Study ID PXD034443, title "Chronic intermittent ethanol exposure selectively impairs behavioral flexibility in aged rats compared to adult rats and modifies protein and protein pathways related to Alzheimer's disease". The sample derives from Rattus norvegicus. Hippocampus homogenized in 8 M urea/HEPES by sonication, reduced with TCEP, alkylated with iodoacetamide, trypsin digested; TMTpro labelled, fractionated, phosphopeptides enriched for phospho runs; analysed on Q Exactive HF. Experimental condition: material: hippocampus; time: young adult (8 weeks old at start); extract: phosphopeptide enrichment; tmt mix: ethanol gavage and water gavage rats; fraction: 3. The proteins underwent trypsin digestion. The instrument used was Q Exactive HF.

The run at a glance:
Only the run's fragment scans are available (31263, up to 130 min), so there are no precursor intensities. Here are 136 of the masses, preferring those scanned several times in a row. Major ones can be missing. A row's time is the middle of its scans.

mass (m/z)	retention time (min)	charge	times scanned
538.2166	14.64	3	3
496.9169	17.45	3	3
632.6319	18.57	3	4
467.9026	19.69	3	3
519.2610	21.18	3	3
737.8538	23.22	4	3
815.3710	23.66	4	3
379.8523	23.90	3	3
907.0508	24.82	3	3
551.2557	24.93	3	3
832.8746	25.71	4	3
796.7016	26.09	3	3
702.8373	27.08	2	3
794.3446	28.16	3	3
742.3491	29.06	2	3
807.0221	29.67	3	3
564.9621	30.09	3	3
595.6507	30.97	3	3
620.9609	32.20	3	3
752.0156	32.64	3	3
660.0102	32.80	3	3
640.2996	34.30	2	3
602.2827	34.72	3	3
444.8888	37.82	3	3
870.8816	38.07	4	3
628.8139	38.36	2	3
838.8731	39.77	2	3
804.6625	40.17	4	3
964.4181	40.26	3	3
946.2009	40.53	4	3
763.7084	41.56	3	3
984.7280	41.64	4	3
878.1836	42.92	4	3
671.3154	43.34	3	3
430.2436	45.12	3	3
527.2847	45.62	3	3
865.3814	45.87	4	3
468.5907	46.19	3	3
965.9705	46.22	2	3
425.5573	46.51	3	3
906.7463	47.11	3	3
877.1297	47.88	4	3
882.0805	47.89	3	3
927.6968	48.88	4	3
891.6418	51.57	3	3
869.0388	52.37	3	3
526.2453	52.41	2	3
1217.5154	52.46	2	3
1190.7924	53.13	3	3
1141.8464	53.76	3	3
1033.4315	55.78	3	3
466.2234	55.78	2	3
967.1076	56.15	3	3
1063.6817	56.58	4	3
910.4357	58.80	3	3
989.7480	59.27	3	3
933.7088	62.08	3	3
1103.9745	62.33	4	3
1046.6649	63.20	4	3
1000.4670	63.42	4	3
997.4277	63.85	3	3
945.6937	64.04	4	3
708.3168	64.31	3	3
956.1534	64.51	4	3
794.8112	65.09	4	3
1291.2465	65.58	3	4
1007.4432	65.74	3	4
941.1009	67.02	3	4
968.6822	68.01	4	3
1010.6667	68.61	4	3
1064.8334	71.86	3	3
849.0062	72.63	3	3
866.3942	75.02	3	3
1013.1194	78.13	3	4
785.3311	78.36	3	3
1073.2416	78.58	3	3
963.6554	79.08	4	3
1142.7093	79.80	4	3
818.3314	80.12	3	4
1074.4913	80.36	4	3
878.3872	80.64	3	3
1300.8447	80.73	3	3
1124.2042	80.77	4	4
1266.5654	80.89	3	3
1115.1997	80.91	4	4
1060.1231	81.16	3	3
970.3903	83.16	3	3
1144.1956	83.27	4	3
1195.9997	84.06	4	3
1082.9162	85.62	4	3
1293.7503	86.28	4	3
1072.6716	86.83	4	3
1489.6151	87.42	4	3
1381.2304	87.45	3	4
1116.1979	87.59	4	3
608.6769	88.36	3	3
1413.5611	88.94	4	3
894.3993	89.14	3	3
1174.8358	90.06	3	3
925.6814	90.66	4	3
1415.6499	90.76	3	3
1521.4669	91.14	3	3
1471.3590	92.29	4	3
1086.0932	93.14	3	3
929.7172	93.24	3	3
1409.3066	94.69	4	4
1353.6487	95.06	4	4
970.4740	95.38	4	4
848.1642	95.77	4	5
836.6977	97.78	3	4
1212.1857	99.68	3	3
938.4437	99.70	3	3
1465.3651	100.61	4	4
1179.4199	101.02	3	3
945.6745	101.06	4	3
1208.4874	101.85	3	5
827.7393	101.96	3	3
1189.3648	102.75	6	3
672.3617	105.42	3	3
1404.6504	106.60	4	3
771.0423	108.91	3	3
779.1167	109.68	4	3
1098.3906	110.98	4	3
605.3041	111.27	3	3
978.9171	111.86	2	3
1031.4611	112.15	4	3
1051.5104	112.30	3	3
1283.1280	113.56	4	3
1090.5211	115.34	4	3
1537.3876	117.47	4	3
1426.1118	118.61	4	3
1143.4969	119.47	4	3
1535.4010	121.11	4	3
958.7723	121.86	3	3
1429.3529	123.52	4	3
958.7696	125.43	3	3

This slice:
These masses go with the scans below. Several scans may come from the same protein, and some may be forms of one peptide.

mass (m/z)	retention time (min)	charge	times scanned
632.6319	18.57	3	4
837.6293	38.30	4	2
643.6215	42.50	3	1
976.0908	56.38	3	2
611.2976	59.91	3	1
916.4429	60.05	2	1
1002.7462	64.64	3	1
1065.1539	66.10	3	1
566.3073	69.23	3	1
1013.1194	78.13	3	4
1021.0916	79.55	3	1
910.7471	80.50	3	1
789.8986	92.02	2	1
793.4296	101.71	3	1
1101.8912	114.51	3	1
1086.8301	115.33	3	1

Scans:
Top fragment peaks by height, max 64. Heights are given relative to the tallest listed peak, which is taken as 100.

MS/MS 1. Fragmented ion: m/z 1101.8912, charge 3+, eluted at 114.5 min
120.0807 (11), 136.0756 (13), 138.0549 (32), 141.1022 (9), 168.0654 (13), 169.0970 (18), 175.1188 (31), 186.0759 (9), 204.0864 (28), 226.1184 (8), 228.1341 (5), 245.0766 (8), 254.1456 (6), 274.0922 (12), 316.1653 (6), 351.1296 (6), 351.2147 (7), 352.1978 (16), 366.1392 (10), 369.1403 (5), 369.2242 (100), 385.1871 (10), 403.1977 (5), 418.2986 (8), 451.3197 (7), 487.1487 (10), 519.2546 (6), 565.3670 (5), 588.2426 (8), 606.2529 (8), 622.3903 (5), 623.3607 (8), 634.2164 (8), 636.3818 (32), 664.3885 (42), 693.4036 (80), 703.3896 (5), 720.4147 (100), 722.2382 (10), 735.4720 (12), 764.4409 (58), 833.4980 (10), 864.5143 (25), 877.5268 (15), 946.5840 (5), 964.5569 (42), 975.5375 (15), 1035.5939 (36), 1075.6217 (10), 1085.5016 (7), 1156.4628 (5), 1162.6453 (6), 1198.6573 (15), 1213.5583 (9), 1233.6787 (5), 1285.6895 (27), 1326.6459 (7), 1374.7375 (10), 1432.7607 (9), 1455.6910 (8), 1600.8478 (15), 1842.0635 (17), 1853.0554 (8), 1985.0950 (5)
Ion assignments:
| m/z | ion |
|---|---|
| 120.0807 | F immonium |
| 175.1188 | y1 |
| 228.1341 | internal-GGL |
| 352.1978 | y6-NH3^2 |
| 418.2986 | b1 |
| 565.3670 | b2 |
| 622.3903 | b3 |
| 623.3607 | y5 |
| 703.3896 | y6-NH3 |
| 720.4147 | y6 |
| 735.4720 | b4 |
| 833.4980 | y7 |
| 864.5143 | b5 |
| 946.5840 | y8 |
| 1162.6453 | b9 |
| 1233.6787 | b10 |
| 1374.7375 | y12 |
First choice: [TMTpro]-LFGLEGPGSASSAGGGLS[Phospho]PSDELLPPLTHR
Estimated probability: 50%
Lower-ranked matches: [TMTpro]-LFGLEGPGSASS[Phospho]AGGGLSPSDELLPPLTHR 20%; [TMTpro]-LFGLEGPGSAS[Phospho]SAGGGLSPSDELLPPLTHR 15%
These differ only in where the modification sits.

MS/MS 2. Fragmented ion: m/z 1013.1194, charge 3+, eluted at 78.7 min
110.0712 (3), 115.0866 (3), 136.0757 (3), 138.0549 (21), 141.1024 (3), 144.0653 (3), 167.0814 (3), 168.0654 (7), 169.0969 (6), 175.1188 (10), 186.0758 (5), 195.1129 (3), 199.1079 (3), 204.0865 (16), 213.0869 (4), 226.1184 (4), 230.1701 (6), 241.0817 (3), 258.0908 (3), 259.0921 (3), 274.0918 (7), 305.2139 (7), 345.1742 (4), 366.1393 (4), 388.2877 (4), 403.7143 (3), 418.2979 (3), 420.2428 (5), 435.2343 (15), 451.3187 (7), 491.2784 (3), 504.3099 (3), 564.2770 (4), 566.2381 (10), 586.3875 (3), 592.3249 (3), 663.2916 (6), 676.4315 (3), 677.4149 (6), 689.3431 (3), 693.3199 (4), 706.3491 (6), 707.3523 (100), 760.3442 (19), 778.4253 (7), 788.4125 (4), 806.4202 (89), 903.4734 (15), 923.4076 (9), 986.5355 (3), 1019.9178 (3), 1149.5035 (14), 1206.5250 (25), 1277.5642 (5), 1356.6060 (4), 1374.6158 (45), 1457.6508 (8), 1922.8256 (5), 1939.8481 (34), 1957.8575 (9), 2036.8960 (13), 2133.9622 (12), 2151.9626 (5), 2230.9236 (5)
Ion assignments:
| m/z | ion |
|---|---|
| 136.0757 | Y immonium |
| 141.1024 | internal-PA-CO |
| 169.0969 | internal-PA |
| 175.1188 | y1 |
| 195.1129 | internal-PP |
| 226.1184 | internal-PAG |
| 241.0817 | internal-EE-H2O |
| 258.0908 | internal-PC[Carbamidomethyl] |
| 259.0921 | internal-EE |
| 305.2139 | tag ion |
| 420.2428 | b1 |
| 435.2343 | y3 |
| 491.2784 | b2 |
| 564.2770 | y4 |
| 592.3249 | b3 |
| 689.3431 | b4-H2O |
| 693.3199 | y5 |
| 707.3523 | b4 |
| 778.4253 | a5 |
| 788.4125 | b5-H2O |
| 806.4202 | b5 |
| 903.4734 | b6 |
| 923.4076 | y7 |
| 1149.5035 | y9 |
| 1206.5250 | y10 |
| 1277.5642 | y11 |
| 1356.6060 | y12-H2O |
| 1374.6158 | y12 |
| 1457.6508 | y13-H3PO4 |
| 1939.8481 | y17-H3PO4 |
| 2036.8960 | y18-H3PO4 |
| 2133.9622 | y19-H3PO4 |
First choice: [TMTpro]-DATDVPPPPC[Carbamidomethyl]QT[Phospho]PAGPETEEEPYR
Estimated probability: 99%

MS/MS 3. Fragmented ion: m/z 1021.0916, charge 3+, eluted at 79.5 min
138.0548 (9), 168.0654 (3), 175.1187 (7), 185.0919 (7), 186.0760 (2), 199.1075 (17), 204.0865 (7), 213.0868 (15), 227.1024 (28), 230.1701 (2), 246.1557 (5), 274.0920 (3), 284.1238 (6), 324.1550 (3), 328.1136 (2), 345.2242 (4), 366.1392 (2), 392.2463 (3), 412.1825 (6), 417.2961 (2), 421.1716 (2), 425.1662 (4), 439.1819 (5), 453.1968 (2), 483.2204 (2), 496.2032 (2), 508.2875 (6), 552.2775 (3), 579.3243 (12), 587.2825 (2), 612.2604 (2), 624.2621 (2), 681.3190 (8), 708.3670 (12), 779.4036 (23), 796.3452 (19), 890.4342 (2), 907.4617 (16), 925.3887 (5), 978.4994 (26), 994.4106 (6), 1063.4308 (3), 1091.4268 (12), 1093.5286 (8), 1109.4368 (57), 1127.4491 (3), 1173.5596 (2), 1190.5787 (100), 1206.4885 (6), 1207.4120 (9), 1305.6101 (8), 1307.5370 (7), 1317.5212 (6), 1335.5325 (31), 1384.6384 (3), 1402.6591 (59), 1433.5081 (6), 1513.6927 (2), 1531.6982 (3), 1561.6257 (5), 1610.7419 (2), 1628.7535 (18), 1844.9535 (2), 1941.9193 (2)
Ion assignments:
| m/z | ion |
|---|---|
| 175.1187 | y1 |
| 185.0919 | internal-DP-CO |
| 199.1075 | internal-PE-CO |
| 213.0868 | internal-DP |
| 227.1024 | internal-PE |
| 246.1557 | y2 |
| 284.1238 | internal-PDA |
| 324.1550 | internal-PEP |
| 328.1136 | internal-DPD |
| 345.2242 | y3 |
| 392.2463 | b1 |
| 412.1825 | internal-PDAQ |
| 425.1662 | internal-PDPD |
| 439.1819 | internal-DPEP |
| 453.1968 | internal-PEPE |
| 483.2204 | internal-PDAQA |
| 496.2032 | internal-PDPDA |
| 508.2875 | y4 |
| 552.2775 | b2 |
| 579.3243 | y5 |
| 587.2825 | y11-NH3^2 |
| 612.2604 | internal-PDAQAE |
| 624.2621 | internal-PDPDAQ |
| 681.3190 | b3 |
| 708.3670 | y6 |
| 779.4036 | y7 |
| 796.3452 | b4 |
| 890.4342 | y8-NH3 |
| 907.4617 | y8 |
| 925.3887 | b5 |
| 978.4994 | y9 |
| 994.4106 | b6-H3PO4 |
| 1093.5286 | y10 |
| 1109.4368 | b7-H3PO4 |
| 1173.5596 | y11-NH3 |
| 1190.5787 | y11 |
| 1206.4885 | b8-H3PO4 |
| 1207.4120 | b7 |
| 1305.6101 | y12 |
| 1384.6384 | y13-H2O |
| 1402.6591 | y13 |
| 1433.5081 | b9 |
| 1513.6927 | y14-H2O |
| 1531.6982 | y14 |
| 1561.6257 | b11-H3PO4 |
| 1610.7419 | y15-H2O |
| 1628.7535 | y15 |
First choice: [TMTpro]-SC[Carbamidomethyl]EDES[Phospho]DPEPEPDPDAQAEAYVAR
Estimated probability: 99%

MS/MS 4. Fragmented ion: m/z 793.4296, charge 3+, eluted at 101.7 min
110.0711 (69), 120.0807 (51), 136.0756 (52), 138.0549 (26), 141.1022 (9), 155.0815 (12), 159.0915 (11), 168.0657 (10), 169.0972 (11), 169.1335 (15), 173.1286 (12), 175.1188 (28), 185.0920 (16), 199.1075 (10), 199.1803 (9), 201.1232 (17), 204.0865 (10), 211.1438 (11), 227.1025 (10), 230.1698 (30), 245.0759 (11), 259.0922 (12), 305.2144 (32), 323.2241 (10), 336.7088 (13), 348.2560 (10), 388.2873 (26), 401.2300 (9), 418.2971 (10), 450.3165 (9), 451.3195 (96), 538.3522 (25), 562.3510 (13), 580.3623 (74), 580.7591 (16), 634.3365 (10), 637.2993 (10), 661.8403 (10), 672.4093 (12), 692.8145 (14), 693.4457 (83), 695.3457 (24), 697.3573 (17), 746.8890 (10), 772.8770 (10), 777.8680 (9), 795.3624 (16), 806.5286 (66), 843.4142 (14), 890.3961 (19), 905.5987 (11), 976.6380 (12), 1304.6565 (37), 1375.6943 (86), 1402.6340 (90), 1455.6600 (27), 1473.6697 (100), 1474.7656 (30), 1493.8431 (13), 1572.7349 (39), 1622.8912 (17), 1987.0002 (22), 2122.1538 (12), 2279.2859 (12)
Ion assignments:
| m/z | ion |
|---|---|
| 305.2144 | tag ion |
| 336.7088 | b3-H3PO4^2 |
| 401.2300 | b4-H3PO4^2 |
| 451.3195 | y1 |
| 562.3510 | y2-H2O |
| 580.3623 | y2 |
| 580.7591 | b6^2 |
| 637.2993 | b7^2 |
| 672.4093 | b3-H3PO4 |
| 692.8145 | b8-H2O^2 |
| 693.4457 | y3 |
| 777.8680 | b10-H2O^2 |
| 806.5286 | y4 |
| 843.4142 | b11^2 |
| 905.5987 | y5 |
| 976.6380 | y6 |
| 1304.6565 | b8-H3PO4 |
| 1375.6943 | b9-H3PO4 |
| 1402.6340 | b8 |
| 1455.6600 | b9-H2O |
| 1473.6697 | b9 |
| 1474.7656 | b10-H3PO4 |
| 1572.7349 | b10 |
First choice: [TMTpro]-RQT[Phospho]ETC[Carbamidomethyl]LEAVLLEK[TMTpro]
Estimated probability: 99%

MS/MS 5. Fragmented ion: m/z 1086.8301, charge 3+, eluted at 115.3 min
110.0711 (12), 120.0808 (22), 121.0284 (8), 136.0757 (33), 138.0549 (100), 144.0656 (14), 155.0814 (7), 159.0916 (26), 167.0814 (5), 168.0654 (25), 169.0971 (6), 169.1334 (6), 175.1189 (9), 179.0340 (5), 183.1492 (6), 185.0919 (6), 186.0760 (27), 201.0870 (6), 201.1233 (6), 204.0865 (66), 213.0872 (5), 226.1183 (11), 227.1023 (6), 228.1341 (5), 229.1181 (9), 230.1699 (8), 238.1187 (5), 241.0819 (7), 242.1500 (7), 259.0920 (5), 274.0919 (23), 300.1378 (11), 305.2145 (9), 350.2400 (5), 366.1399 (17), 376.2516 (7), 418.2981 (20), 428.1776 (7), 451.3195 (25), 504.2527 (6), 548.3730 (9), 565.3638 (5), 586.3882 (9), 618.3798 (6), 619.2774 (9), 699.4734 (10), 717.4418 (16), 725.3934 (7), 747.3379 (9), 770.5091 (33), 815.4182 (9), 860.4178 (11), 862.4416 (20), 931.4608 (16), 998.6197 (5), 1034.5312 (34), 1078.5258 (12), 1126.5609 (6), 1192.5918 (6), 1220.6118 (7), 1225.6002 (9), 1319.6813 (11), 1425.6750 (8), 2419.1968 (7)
Ion assignments:
| m/z | ion |
|---|---|
| 120.0808 | F immonium |
| 159.0916 | W immonium |
| 175.1189 | y1 |
| 305.2145 | tag ion |
| 504.2527 | y4 |
| 619.2774 | y5 |
| 747.3379 | y6 |
| 860.4178 | y7 |
| 931.4608 | y8 |
| 1078.5258 | y9 |
| 1192.5918 | b9-H3PO4 |
| 1225.6002 | y10 |
| 1425.6750 | y12 |
First choice: [TMTpro]-M[Oxidation]LS[Phospho]EGSVGEVQWEAEFFALQDSNQR picked at isotope +1
Estimated probability: 45%
Lower-ranked matches: [TMTpro]-M[Oxidation]LSEGS[Phospho]VGEVQWEAEFFALQDSNQR picked at isotope +1 40%
These differ only in where the modification sits.

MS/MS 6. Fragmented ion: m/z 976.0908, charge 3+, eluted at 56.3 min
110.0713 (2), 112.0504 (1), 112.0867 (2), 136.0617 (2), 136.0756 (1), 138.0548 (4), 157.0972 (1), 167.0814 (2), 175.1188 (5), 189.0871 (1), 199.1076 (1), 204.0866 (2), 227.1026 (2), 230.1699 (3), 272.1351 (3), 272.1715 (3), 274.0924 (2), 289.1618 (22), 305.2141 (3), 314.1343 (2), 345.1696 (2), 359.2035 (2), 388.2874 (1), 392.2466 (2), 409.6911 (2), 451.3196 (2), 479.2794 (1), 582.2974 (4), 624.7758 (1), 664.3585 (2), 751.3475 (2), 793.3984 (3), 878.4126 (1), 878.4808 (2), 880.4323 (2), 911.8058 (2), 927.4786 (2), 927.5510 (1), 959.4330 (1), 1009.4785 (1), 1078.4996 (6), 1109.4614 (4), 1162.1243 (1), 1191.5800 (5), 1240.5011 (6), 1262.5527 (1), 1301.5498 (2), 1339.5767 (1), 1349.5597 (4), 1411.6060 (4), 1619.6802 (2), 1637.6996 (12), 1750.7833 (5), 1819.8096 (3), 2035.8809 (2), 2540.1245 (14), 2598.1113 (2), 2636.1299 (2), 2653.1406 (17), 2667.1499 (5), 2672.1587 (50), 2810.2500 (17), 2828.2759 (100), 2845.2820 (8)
Ion assignments:
| m/z | ion |
|---|---|
| 112.0867 | R-NH3 immonium |
| 136.0756 | Y immonium |
| 175.1188 | y1 |
| 272.1351 | y2-NH3 |
| 289.1618 | y2 |
| 305.2141 | tag ion |
| 345.1696 | y5^2 |
| 392.2466 | b1 |
| 409.6911 | y6^2 |
| 479.2794 | b2 |
| 624.7758 | y10^2 |
| 664.3585 | b4 |
| 793.3984 | b5 |
| 880.4323 | b6 |
| 1009.4785 | b7 |
| 1078.4996 | b8-H3PO4 |
| 1191.5800 | b9-H3PO4 |
| 1411.6060 | y11 |
| 1619.6802 | y13-H2O |
| 1637.6996 | y13 |
| 1750.7833 | y14 |
| 1819.8096 | y15-H3PO4 |
| 2035.8809 | y17-H3PO4 |
| 2540.1245 | b20-H3PO4 |
First choice: [TMTpro]-SSGQESES[Phospho]IPEYTAEEEREDNR
Estimated probability: 99%

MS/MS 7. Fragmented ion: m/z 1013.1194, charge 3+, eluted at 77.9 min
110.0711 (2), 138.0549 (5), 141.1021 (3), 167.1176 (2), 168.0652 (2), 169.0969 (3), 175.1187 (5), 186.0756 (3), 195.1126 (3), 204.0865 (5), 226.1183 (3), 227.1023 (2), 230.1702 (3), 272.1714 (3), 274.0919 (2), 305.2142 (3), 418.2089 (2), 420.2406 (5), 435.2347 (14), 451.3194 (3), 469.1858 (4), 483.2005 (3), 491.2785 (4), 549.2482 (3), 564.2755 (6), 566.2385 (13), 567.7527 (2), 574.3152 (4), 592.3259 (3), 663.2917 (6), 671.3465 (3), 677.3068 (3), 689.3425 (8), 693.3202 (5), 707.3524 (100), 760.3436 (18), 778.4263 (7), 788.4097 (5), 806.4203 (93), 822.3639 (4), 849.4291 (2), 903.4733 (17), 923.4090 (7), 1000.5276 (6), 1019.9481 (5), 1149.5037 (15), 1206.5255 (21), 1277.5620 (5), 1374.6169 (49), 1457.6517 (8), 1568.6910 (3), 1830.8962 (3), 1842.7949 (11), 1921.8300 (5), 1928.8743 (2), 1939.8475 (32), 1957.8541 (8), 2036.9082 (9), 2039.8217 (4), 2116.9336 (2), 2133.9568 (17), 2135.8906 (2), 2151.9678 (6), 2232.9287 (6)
Same precursor as scan 2. Recurring here: that scan's y3, y4, y5, y7, y9, y10, y11 and y12.
Ion assignments:
| m/z | ion |
|---|---|
| 141.1021 | internal-PA-CO |
| 167.1176 | internal-PP-CO |
| 169.0969 | internal-PA |
| 175.1187 | y1 |
| 195.1126 | internal-PP |
| 226.1183 | internal-PAG |
| 227.1023 | internal-PE |
| 305.2142 | tag ion |
| 418.2089 | y3-NH3 |
| 420.2406 | b1 |
| 435.2347 | y3 |
| 483.2005 | internal-PPC[Carbamidomethyl]Q |
| 491.2785 | b2 |
| 549.2482 | internal-PPPPC[Carbamidomethyl] |
| 564.2755 | y4 |
| 574.3152 | b3-H2O |
| 592.3259 | b3 |
| 677.3068 | internal-PPPPC[Carbamidomethyl]Q |
| 689.3425 | b4-H2O |
| 693.3202 | y5 |
| 707.3524 | b4 |
| 778.4263 | a5 |
| 788.4097 | b5-H2O |
| 806.4203 | b5 |
| 822.3639 | y6 |
| 903.4733 | b6 |
| 923.4090 | y7 |
| 1000.5276 | b7 |
| 1149.5037 | y9 |
| 1206.5255 | y10 |
| 1277.5620 | y11 |
| 1374.6169 | y12 |
| 1457.6517 | y13-H3PO4 |
| 1842.7949 | y16-H3PO4 |
| 1939.8475 | y17-H3PO4 |
| 2036.9082 | y18-H3PO4 |
| 2133.9568 | y19-H3PO4 |
First choice: [TMTpro]-DATDVPPPPC[Carbamidomethyl]QT[Phospho]PAGPETEEEPYR
Estimated probability: 99%

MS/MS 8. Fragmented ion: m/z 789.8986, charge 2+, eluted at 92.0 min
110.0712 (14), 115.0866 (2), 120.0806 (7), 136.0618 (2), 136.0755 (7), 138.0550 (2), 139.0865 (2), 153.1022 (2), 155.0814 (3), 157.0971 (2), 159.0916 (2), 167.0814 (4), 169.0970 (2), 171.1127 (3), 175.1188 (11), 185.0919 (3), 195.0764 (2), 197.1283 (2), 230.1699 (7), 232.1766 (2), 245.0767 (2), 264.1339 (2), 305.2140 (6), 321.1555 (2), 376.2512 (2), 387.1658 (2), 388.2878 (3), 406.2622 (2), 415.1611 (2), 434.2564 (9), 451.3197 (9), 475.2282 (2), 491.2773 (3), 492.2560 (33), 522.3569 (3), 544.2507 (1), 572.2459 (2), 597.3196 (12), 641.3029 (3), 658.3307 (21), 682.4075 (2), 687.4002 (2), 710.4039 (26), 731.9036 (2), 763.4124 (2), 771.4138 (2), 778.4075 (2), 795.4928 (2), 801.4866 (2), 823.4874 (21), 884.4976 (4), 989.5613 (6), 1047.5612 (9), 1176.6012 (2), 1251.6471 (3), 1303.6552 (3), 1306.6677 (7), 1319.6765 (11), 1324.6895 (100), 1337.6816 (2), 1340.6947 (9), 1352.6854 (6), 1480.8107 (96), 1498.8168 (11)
Ion assignments:
| m/z | ion |
|---|---|
| 136.0755 | Y immonium |
| 175.1188 | y1 |
| 305.2140 | tag ion |
| 321.1555 | y2-NH3 |
| 406.2622 | a1 |
| 434.2564 | b1 |
| 475.2282 | y4-NH3 |
| 492.2560 | y4 |
| 597.3196 | b2 |
| 658.3307 | y6-H3PO4 |
| 682.4075 | a3 |
| 710.4039 | b3 |
| 771.4138 | y7-H3PO4 |
| 795.4928 | a4 |
| 823.4874 | b4 |
| 884.4976 | y8-H3PO4 |
| 989.5613 | b6-H3PO4 |
| 1047.5612 | y9-H3PO4 |
First choice: [TMTpro]-EYIIPS[Phospho]PGYR
Estimated probability: 99%

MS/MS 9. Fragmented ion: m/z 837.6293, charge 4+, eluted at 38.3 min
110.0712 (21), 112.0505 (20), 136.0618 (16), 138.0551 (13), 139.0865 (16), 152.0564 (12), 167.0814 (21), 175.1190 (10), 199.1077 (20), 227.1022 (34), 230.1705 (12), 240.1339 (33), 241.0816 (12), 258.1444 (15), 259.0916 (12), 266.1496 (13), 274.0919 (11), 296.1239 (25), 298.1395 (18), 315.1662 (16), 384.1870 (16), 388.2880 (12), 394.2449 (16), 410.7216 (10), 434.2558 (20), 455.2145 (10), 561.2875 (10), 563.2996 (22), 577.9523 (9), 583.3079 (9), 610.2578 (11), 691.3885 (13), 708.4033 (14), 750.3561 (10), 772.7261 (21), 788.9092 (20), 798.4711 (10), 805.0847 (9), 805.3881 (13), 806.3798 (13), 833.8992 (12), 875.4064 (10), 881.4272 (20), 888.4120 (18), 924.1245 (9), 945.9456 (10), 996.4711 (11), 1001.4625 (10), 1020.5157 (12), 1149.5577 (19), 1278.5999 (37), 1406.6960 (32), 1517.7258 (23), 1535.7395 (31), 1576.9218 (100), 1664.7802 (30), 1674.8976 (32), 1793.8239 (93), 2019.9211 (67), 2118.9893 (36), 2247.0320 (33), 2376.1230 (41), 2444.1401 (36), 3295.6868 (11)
Ion assignments: none made
First choice: none found

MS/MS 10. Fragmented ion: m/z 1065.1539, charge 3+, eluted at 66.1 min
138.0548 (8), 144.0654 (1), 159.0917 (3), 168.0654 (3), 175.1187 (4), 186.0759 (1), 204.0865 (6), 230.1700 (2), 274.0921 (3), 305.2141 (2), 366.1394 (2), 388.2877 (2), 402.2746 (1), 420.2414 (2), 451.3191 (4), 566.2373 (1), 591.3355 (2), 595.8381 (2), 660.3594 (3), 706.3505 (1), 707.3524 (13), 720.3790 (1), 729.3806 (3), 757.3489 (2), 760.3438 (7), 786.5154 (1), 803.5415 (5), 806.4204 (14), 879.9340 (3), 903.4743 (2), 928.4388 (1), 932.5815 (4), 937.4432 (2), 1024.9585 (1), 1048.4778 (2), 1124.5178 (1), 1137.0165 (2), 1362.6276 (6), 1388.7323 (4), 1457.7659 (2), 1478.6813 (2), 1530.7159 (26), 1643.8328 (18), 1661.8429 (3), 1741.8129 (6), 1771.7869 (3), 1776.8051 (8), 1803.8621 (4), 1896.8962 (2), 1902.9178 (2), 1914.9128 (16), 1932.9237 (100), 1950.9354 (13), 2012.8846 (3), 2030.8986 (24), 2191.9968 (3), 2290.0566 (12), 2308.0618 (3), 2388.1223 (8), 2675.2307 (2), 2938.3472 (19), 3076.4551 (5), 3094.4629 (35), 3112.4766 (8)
Relative to scan 2, this peptide measures about 156.10 Da heavier. The peaks in common include scan 2's b1, b4, b5, b6 and y1. Shifted by that mass: that scan's y3 to 591.3355 (y4 here), y4 to 720.3790 (y5 here), y10 to 1362.6276 (y11 here), y12 to 1530.7159 (y13 here).
Ion assignments:
| m/z | ion |
|---|---|
| 175.1187 | y1 |
| 305.2141 | tag ion |
| 420.2414 | b1 |
| 591.3355 | y4 |
| 707.3524 | b4 |
| 720.3790 | y5 |
| 757.3489 | y13-NH3^2 |
| 806.4204 | b5 |
| 903.4743 | b6 |
| 1048.4778 | y18-H3PO4^2 |
| 1362.6276 | y11 |
| 1530.7159 | y13 |
| 1741.8129 | y15-H3PO4 |
| 2290.0566 | y20-H3PO4 |
First choice: [TMTpro]-DATDVPPPPC[Carbamidomethyl]QT[Phospho]PAGPETEEEPYRR
Estimated probability: 90%

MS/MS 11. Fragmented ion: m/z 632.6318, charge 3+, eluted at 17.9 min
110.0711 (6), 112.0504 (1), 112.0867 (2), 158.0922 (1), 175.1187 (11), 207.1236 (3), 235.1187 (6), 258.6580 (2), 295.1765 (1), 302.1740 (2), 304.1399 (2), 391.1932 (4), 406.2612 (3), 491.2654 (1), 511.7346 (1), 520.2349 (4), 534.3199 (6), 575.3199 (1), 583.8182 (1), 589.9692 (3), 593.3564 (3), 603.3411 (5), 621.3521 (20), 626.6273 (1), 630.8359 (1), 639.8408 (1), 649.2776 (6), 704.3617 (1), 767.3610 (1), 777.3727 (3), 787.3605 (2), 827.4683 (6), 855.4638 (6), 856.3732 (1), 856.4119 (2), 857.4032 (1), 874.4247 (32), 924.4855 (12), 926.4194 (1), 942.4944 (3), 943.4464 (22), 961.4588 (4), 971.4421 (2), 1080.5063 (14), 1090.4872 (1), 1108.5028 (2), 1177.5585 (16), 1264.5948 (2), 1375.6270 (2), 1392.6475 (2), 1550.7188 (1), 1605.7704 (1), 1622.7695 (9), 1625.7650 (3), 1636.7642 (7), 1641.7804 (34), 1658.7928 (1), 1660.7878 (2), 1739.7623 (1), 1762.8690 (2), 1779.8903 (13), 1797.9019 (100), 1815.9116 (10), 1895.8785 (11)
Ion assignments:
| m/z | ion |
|---|---|
| 112.0867 | R-NH3 immonium |
| 158.0922 | y1-NH3 |
| 175.1187 | y1 |
| 258.6580 | y4^2 |
| 302.1740 | y5^2 |
| 534.3199 | b2 |
| 603.3411 | y5 |
| 626.6273 | precursor-H2O^3 |
| 926.4194 | y7 |
| 1080.5063 | y9 |
| 1264.5948 | y11-H3PO4 |
| 1895.8785 | precursor |
First choice: [TMTpro]-QTTT[Phospho]PGS[Phospho]RSRNAR
Estimated probability: 40%
Lower-ranked matches: [TMTpro]-QTTT[Phospho]PGSRS[Phospho]RNAR 5%; [TMTpro]-QTT[Phospho]TPGS[Phospho]RSRNAR 5%
These differ only in where the modification sits.

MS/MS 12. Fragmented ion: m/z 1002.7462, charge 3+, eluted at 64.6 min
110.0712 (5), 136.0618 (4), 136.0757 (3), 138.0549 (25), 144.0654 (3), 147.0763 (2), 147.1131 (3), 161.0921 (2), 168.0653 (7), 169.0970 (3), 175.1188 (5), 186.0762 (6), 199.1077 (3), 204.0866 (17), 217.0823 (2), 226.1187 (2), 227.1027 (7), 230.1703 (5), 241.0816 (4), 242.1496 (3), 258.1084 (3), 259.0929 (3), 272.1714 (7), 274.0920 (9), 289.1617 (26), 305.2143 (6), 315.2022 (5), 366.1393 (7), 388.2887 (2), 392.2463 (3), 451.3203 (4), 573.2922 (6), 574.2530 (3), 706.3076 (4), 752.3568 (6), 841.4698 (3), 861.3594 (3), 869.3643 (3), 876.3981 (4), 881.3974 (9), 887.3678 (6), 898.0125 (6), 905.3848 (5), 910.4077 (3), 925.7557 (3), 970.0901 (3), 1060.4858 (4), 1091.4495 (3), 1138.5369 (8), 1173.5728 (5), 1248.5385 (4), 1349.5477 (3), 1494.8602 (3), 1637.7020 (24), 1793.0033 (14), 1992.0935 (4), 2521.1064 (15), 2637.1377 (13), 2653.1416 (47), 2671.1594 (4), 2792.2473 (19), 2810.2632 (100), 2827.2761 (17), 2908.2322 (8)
Ion assignments:
| m/z | ion |
|---|---|
| 136.0757 | Y immonium |
| 175.1188 | y1 |
| 289.1617 | y2 |
| 305.2143 | tag ion |
| 392.2463 | b1 |
| 574.2530 | y9^2 |
| 706.3076 | y11^2 |
| 910.4077 | y15-H3PO4^2 |
| 970.0901 | precursor-H3PO4^3 |
| 1248.5385 | y10 |
| 1637.7020 | y13 |
First choice: [TMTpro]-SS[Phospho]GQESES[Phospho]IPEYTAEEEREDNR
Estimated probability: 50%
Lower-ranked matches: [TMTpro]-SSGQES[Phospho]ES[Phospho]IPEYTAEEEREDNR 35%
These differ only in where the modification sits.

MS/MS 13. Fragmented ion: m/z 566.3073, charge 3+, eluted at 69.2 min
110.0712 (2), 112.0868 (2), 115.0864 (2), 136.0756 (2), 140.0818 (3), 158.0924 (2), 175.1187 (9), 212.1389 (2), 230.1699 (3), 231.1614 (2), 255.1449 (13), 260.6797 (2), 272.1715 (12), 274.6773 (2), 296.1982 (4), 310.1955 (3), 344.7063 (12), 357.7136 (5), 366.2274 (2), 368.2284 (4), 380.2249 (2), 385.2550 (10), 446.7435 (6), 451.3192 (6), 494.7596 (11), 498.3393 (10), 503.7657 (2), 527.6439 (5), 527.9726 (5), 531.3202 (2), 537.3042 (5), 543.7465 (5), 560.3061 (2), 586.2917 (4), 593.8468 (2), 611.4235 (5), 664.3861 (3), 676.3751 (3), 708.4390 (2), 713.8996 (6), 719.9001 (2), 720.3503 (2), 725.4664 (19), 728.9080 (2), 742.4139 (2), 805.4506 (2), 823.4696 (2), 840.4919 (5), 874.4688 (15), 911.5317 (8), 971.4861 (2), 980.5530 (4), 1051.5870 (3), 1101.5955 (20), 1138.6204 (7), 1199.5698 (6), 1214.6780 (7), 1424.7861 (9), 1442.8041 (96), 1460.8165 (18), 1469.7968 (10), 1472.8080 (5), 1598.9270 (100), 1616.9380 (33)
Ion assignments:
| m/z | ion |
|---|---|
| 112.0868 | R-NH3 immonium |
| 158.0924 | y1-NH3 |
| 175.1187 | y1 |
| 231.1614 | b1^2 |
| 255.1449 | y2-NH3 |
| 272.1715 | y2 |
| 274.6773 | b2^2 |
| 310.1955 | b3^2 |
| 344.7063 | b4-H3PO4^2 |
| 368.2284 | y3-NH3 |
| 380.2249 | b5-H3PO4^2 |
| 385.2550 | y3 |
| 494.7596 | b7-H3PO4^2 |
| 498.3393 | y4 |
| 531.3202 | b2-NH3 |
| 543.7465 | b7^2 |
| 560.3061 | precursor-H2O^3 |
| 611.4235 | y5 |
| 664.3861 | b10-H3PO4^2 |
| 708.4390 | y6-NH3 |
| 725.4664 | y6 |
| 823.4696 | y7-NH3 |
| 840.4919 | y7 |
| 874.4688 | b6-H3PO4 |
| 911.5317 | y8 |
| 980.5530 | y9-H3PO4 |
| 1051.5870 | y10-H3PO4 |
| 1101.5955 | b8-H3PO4 |
| 1138.6204 | y11-H3PO4 |
| 1199.5698 | b8 |
| 1214.6780 | b9-H3PO4 |
First choice: [TMTpro]-RSAS[Phospho]ADNLILPR
Estimated probability: 99%

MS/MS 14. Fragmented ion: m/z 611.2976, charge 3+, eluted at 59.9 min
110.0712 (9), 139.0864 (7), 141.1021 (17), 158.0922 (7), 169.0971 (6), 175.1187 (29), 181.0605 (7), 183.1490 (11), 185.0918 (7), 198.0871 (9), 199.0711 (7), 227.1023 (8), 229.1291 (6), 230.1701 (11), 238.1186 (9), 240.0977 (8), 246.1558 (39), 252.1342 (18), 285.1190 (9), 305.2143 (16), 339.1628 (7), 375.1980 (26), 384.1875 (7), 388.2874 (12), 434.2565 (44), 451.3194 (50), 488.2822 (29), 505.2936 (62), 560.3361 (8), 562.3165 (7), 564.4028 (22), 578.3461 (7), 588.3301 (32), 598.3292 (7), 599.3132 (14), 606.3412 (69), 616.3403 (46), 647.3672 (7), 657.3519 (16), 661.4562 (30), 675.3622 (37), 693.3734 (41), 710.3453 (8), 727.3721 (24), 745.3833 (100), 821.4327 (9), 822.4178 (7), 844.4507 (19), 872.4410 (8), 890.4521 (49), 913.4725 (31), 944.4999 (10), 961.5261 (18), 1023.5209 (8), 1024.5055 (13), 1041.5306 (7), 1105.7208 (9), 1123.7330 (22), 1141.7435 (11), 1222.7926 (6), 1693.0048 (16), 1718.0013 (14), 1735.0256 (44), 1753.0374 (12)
Ion assignments:
| m/z | ion |
|---|---|
| 158.0922 | y1-NH3 |
| 175.1187 | y1 |
| 229.1291 | y2-NH3 |
| 246.1558 | y2 |
| 305.2143 | tag ion |
| 375.1980 | y3 |
| 434.2565 | b1 |
| 488.2822 | y4 |
| 505.2936 | b2 |
| 578.3461 | a3 |
| 588.3301 | b3-H2O |
| 598.3292 | y5-H2O |
| 599.3132 | y5-NH3 |
| 606.3412 | b3 |
| 616.3403 | y5 |
| 675.3622 | b4-H2O |
| 693.3734 | b4 |
| 727.3721 | y6-H2O |
| 745.3833 | y6 |
| 821.4327 | b5 |
| 844.4507 | y7 |
| 890.4521 | b6-H3PO4 |
| 913.4725 | y8-H3PO4 |
| 1041.5306 | y9-H3PO4 |
First choice: [TMTpro]-EATSQS[Phospho]VEQLEAR
Estimated probability: 99%

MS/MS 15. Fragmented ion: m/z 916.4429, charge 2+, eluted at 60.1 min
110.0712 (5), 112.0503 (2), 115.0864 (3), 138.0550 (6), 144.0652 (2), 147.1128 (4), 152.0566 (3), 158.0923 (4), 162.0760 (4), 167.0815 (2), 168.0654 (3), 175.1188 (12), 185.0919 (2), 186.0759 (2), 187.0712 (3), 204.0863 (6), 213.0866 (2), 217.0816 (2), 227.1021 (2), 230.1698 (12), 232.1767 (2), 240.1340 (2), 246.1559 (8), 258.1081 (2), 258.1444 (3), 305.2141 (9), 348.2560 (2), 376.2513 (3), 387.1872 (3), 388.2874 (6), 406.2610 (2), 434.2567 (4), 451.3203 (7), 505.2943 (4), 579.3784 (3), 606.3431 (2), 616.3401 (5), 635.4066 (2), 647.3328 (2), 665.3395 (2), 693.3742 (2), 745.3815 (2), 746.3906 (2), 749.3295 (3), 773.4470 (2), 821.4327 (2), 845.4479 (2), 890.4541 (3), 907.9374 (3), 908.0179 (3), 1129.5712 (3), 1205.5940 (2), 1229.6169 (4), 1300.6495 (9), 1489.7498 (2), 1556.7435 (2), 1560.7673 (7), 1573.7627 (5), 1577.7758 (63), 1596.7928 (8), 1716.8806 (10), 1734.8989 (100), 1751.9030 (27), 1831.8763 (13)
Same neutral mass as scan 14, at another charge and at about the same time. Shared peaks include that scan's b2, b3, b4, b5, y1, y2, y5 and y6.
Ion assignments:
| m/z | ion |
|---|---|
| 158.0923 | y1-NH3 |
| 175.1188 | y1 |
| 246.1559 | y2 |
| 305.2141 | tag ion |
| 406.2610 | a1 |
| 434.2567 | b1 |
| 505.2943 | b2 |
| 606.3431 | b3 |
| 616.3401 | y5 |
| 693.3742 | b4 |
| 745.3815 | y6 |
| 821.4327 | b5 |
| 890.4541 | b6-H3PO4 |
| 1229.6169 | y11-H3PO4 |
| 1300.6495 | y12-H3PO4 |
| 1831.8763 | precursor |
First choice: [TMTpro]-EATSQS[Phospho]VEQLEAR
Estimated probability: 99%

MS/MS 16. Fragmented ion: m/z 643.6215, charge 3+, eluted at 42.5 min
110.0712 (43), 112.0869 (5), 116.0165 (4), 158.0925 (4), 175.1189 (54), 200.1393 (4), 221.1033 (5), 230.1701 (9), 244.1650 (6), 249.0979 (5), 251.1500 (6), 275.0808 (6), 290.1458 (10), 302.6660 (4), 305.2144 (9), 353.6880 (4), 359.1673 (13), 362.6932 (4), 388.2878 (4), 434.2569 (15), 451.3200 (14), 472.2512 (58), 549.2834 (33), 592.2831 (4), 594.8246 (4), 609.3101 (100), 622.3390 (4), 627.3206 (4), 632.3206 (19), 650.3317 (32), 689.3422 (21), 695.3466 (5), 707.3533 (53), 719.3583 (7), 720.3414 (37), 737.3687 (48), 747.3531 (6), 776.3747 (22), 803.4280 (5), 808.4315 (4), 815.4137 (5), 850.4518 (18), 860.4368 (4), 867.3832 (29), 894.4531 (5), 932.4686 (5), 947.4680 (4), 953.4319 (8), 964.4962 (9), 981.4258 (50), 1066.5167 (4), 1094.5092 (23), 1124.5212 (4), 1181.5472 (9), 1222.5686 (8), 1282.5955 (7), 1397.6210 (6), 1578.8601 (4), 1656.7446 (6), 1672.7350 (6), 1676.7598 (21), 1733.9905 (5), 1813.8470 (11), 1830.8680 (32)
Ion assignments:
| m/z | ion |
|---|---|
| 110.0712 | H immonium |
| 112.0869 | R-NH3 immonium |
| 158.0925 | y1-NH3 |
| 175.1189 | y1 |
| 251.1500 | internal-HI |
| 275.0808 | internal-C[Carbamidomethyl]N |
| 290.1458 | y2 |
| 305.2144 | tag ion |
| 359.1673 | y3-H3PO4 |
| 434.2569 | b1 |
| 472.2512 | y4-H3PO4 |
| 549.2834 | b2 |
| 609.3101 | y5-H3PO4 |
| 622.3390 | a3 |
| 632.3206 | b3-H2O |
| 650.3317 | b3 |
| 689.3422 | b4-H2O |
| 707.3533 | b4 |
| 737.3687 | y6-H3PO4 |
| 850.4518 | y7-H3PO4 |
| 867.3832 | b5 |
| 953.4319 | a6 |
| 964.4962 | y8-H3PO4 |
| 981.4258 | b6 |
| 1066.5167 | a7 |
| 1094.5092 | b7 |
| 1124.5212 | y9-H3PO4 |
| 1181.5472 | y10-H3PO4 |
| 1222.5686 | b8 |
| 1282.5955 | y11-H3PO4 |
| 1397.6210 | y12-H3PO4 |
First choice: [TMTpro]-EDTGC[Carbamidomethyl]NLQHIS[Phospho]DR
Estimated probability: 99%

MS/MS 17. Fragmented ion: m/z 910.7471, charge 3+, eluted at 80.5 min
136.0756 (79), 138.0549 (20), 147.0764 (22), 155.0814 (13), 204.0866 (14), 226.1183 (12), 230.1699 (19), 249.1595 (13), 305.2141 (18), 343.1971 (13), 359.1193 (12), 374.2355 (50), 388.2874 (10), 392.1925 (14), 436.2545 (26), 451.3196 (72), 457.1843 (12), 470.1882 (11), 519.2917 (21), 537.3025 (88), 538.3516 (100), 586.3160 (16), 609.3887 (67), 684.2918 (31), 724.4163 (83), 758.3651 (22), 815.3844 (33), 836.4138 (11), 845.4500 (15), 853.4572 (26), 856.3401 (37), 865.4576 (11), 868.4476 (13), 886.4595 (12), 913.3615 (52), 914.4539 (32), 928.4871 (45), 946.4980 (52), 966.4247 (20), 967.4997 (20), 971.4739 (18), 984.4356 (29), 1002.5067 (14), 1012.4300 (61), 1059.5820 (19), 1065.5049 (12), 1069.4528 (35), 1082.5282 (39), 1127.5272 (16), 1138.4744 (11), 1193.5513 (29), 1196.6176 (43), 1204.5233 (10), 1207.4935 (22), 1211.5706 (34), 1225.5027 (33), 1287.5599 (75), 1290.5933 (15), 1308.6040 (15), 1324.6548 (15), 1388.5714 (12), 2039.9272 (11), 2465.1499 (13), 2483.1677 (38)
Ion assignments:
| m/z | ion |
|---|---|
| 136.0756 | Y immonium |
| 305.2141 | tag ion |
| 359.1193 | internal-EDN |
| 451.3196 | y1 |
| 538.3516 | y2 |
| 586.3160 | b3-H3PO4 |
| 609.3887 | y3 |
| 684.2918 | b3 |
| 724.4163 | y4 |
| 758.3651 | b5-H3PO4 |
| 815.3844 | b6-H3PO4 |
| 853.4572 | y5 |
| 856.3401 | b5 |
| 913.3615 | b6 |
| 914.4539 | b7-H3PO4 |
| 967.4997 | y6 |
| 971.4739 | b8-H3PO4 |
| 984.4356 | a7 |
| 1012.4300 | b7 |
| 1065.5049 | y7-NH3 |
| 1069.4528 | b8 |
| 1082.5282 | y7 |
| 1138.4744 | b9-H2O |
| 1193.5513 | y8-H2O |
| 1211.5706 | y8 |
| 1225.5027 | b10-H2O |
| 1308.6040 | b11-H3PO4 |
| 1324.6548 | y9 |
| 1388.5714 | b11-H2O |
First choice: [TMTpro]-S[Phospho]PDGDGVGSSYIEDNEDASK[TMTpro]
Estimated probability: 99%

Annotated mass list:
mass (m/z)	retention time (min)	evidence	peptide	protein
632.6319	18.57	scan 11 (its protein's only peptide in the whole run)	[TMTpro]-QTTT[Phospho]PGS[Phospho]RSRNAR (only a guess)	RCG50236 (A6JZ79), if the peptide is right (rests on one peptide)
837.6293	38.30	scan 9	unassigned	-
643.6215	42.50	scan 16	[TMTpro]-EDTGC[Carbamidomethyl]NLQHIS[Phospho]DR	Ccny
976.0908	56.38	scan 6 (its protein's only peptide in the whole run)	[TMTpro]-SSGQESES[Phospho]IPEYTAEEEREDNR	Prune2 (rests on one peptide)
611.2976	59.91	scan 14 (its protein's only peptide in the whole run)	[TMTpro]-EATSQS[Phospho]VEQLEAR	Homer3 (rests on one peptide)
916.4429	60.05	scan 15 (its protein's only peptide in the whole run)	[TMTpro]-EATSQS[Phospho]VEQLEAR	Homer3 (rests on one peptide)
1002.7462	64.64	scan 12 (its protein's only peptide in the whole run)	[TMTpro]-SS[Phospho]GQESES[Phospho]IPEYTAEEEREDNR (site uncertain)	Prune2 (rests on one peptide)
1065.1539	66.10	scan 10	[TMTpro]-DATDVPPPPC[Carbamidomethyl]QT[Phospho]PAGPETEEEPYRR	Mtx1
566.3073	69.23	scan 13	[TMTpro]-RSAS[Phospho]ADNLILPR	Ccny
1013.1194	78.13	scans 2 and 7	[TMTpro]-DATDVPPPPC[Carbamidomethyl]QT[Phospho]PAGPETEEEPYR	Mtx1
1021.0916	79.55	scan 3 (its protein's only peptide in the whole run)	[TMTpro]-SC[Carbamidomethyl]EDES[Phospho]DPEPEPDPDAQAEAYVAR	Fbxw9 (rests on one peptide)
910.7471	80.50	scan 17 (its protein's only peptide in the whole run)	[TMTpro]-S[Phospho]PDGDGVGSSYIEDNEDASK[TMTpro]	Fbxo9 (rests on one peptide)
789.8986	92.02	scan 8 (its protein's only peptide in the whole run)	[TMTpro]-EYIIPS[Phospho]PGYR	Abcc5 (rests on one peptide)
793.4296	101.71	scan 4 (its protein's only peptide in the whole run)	[TMTpro]-RQT[Phospho]ETC[Carbamidomethyl]LEAVLLEK[TMTpro]	Psmg1 (rests on one peptide)
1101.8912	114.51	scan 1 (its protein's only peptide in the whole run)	[TMTpro]-LFGLEGPGSASSAGGGLS[Phospho]PSDELLPPLTHR (site uncertain)	Tmem151b (rests on one peptide)
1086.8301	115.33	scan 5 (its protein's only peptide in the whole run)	[TMTpro]-M[Oxidation]LS[Phospho]EGSVGEVQWEAEFFALQDSNQR picked at isotope +1 (site uncertain)	Homer3 (rests on one peptide)

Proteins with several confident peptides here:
- Scans 2, 7 and 10: 2 peptides of Metaxin-1 (Mtx1, A0A0G2JU49). These scans cover residues 399-423 of its 472 residues.
- Scans 5, 14 and 15: 2 peptides of Homer protein homolog 3 (Homer3, Q9Z2X5). These scans cover residues 173-197 and 248-260 of its 358 residues.
- Scans 13 and 16: 2 peptides of Cyclin Y (Ccny, A0A8I5ZU57). These scans cover residues 35-47 and 323-334 of its 341 residues.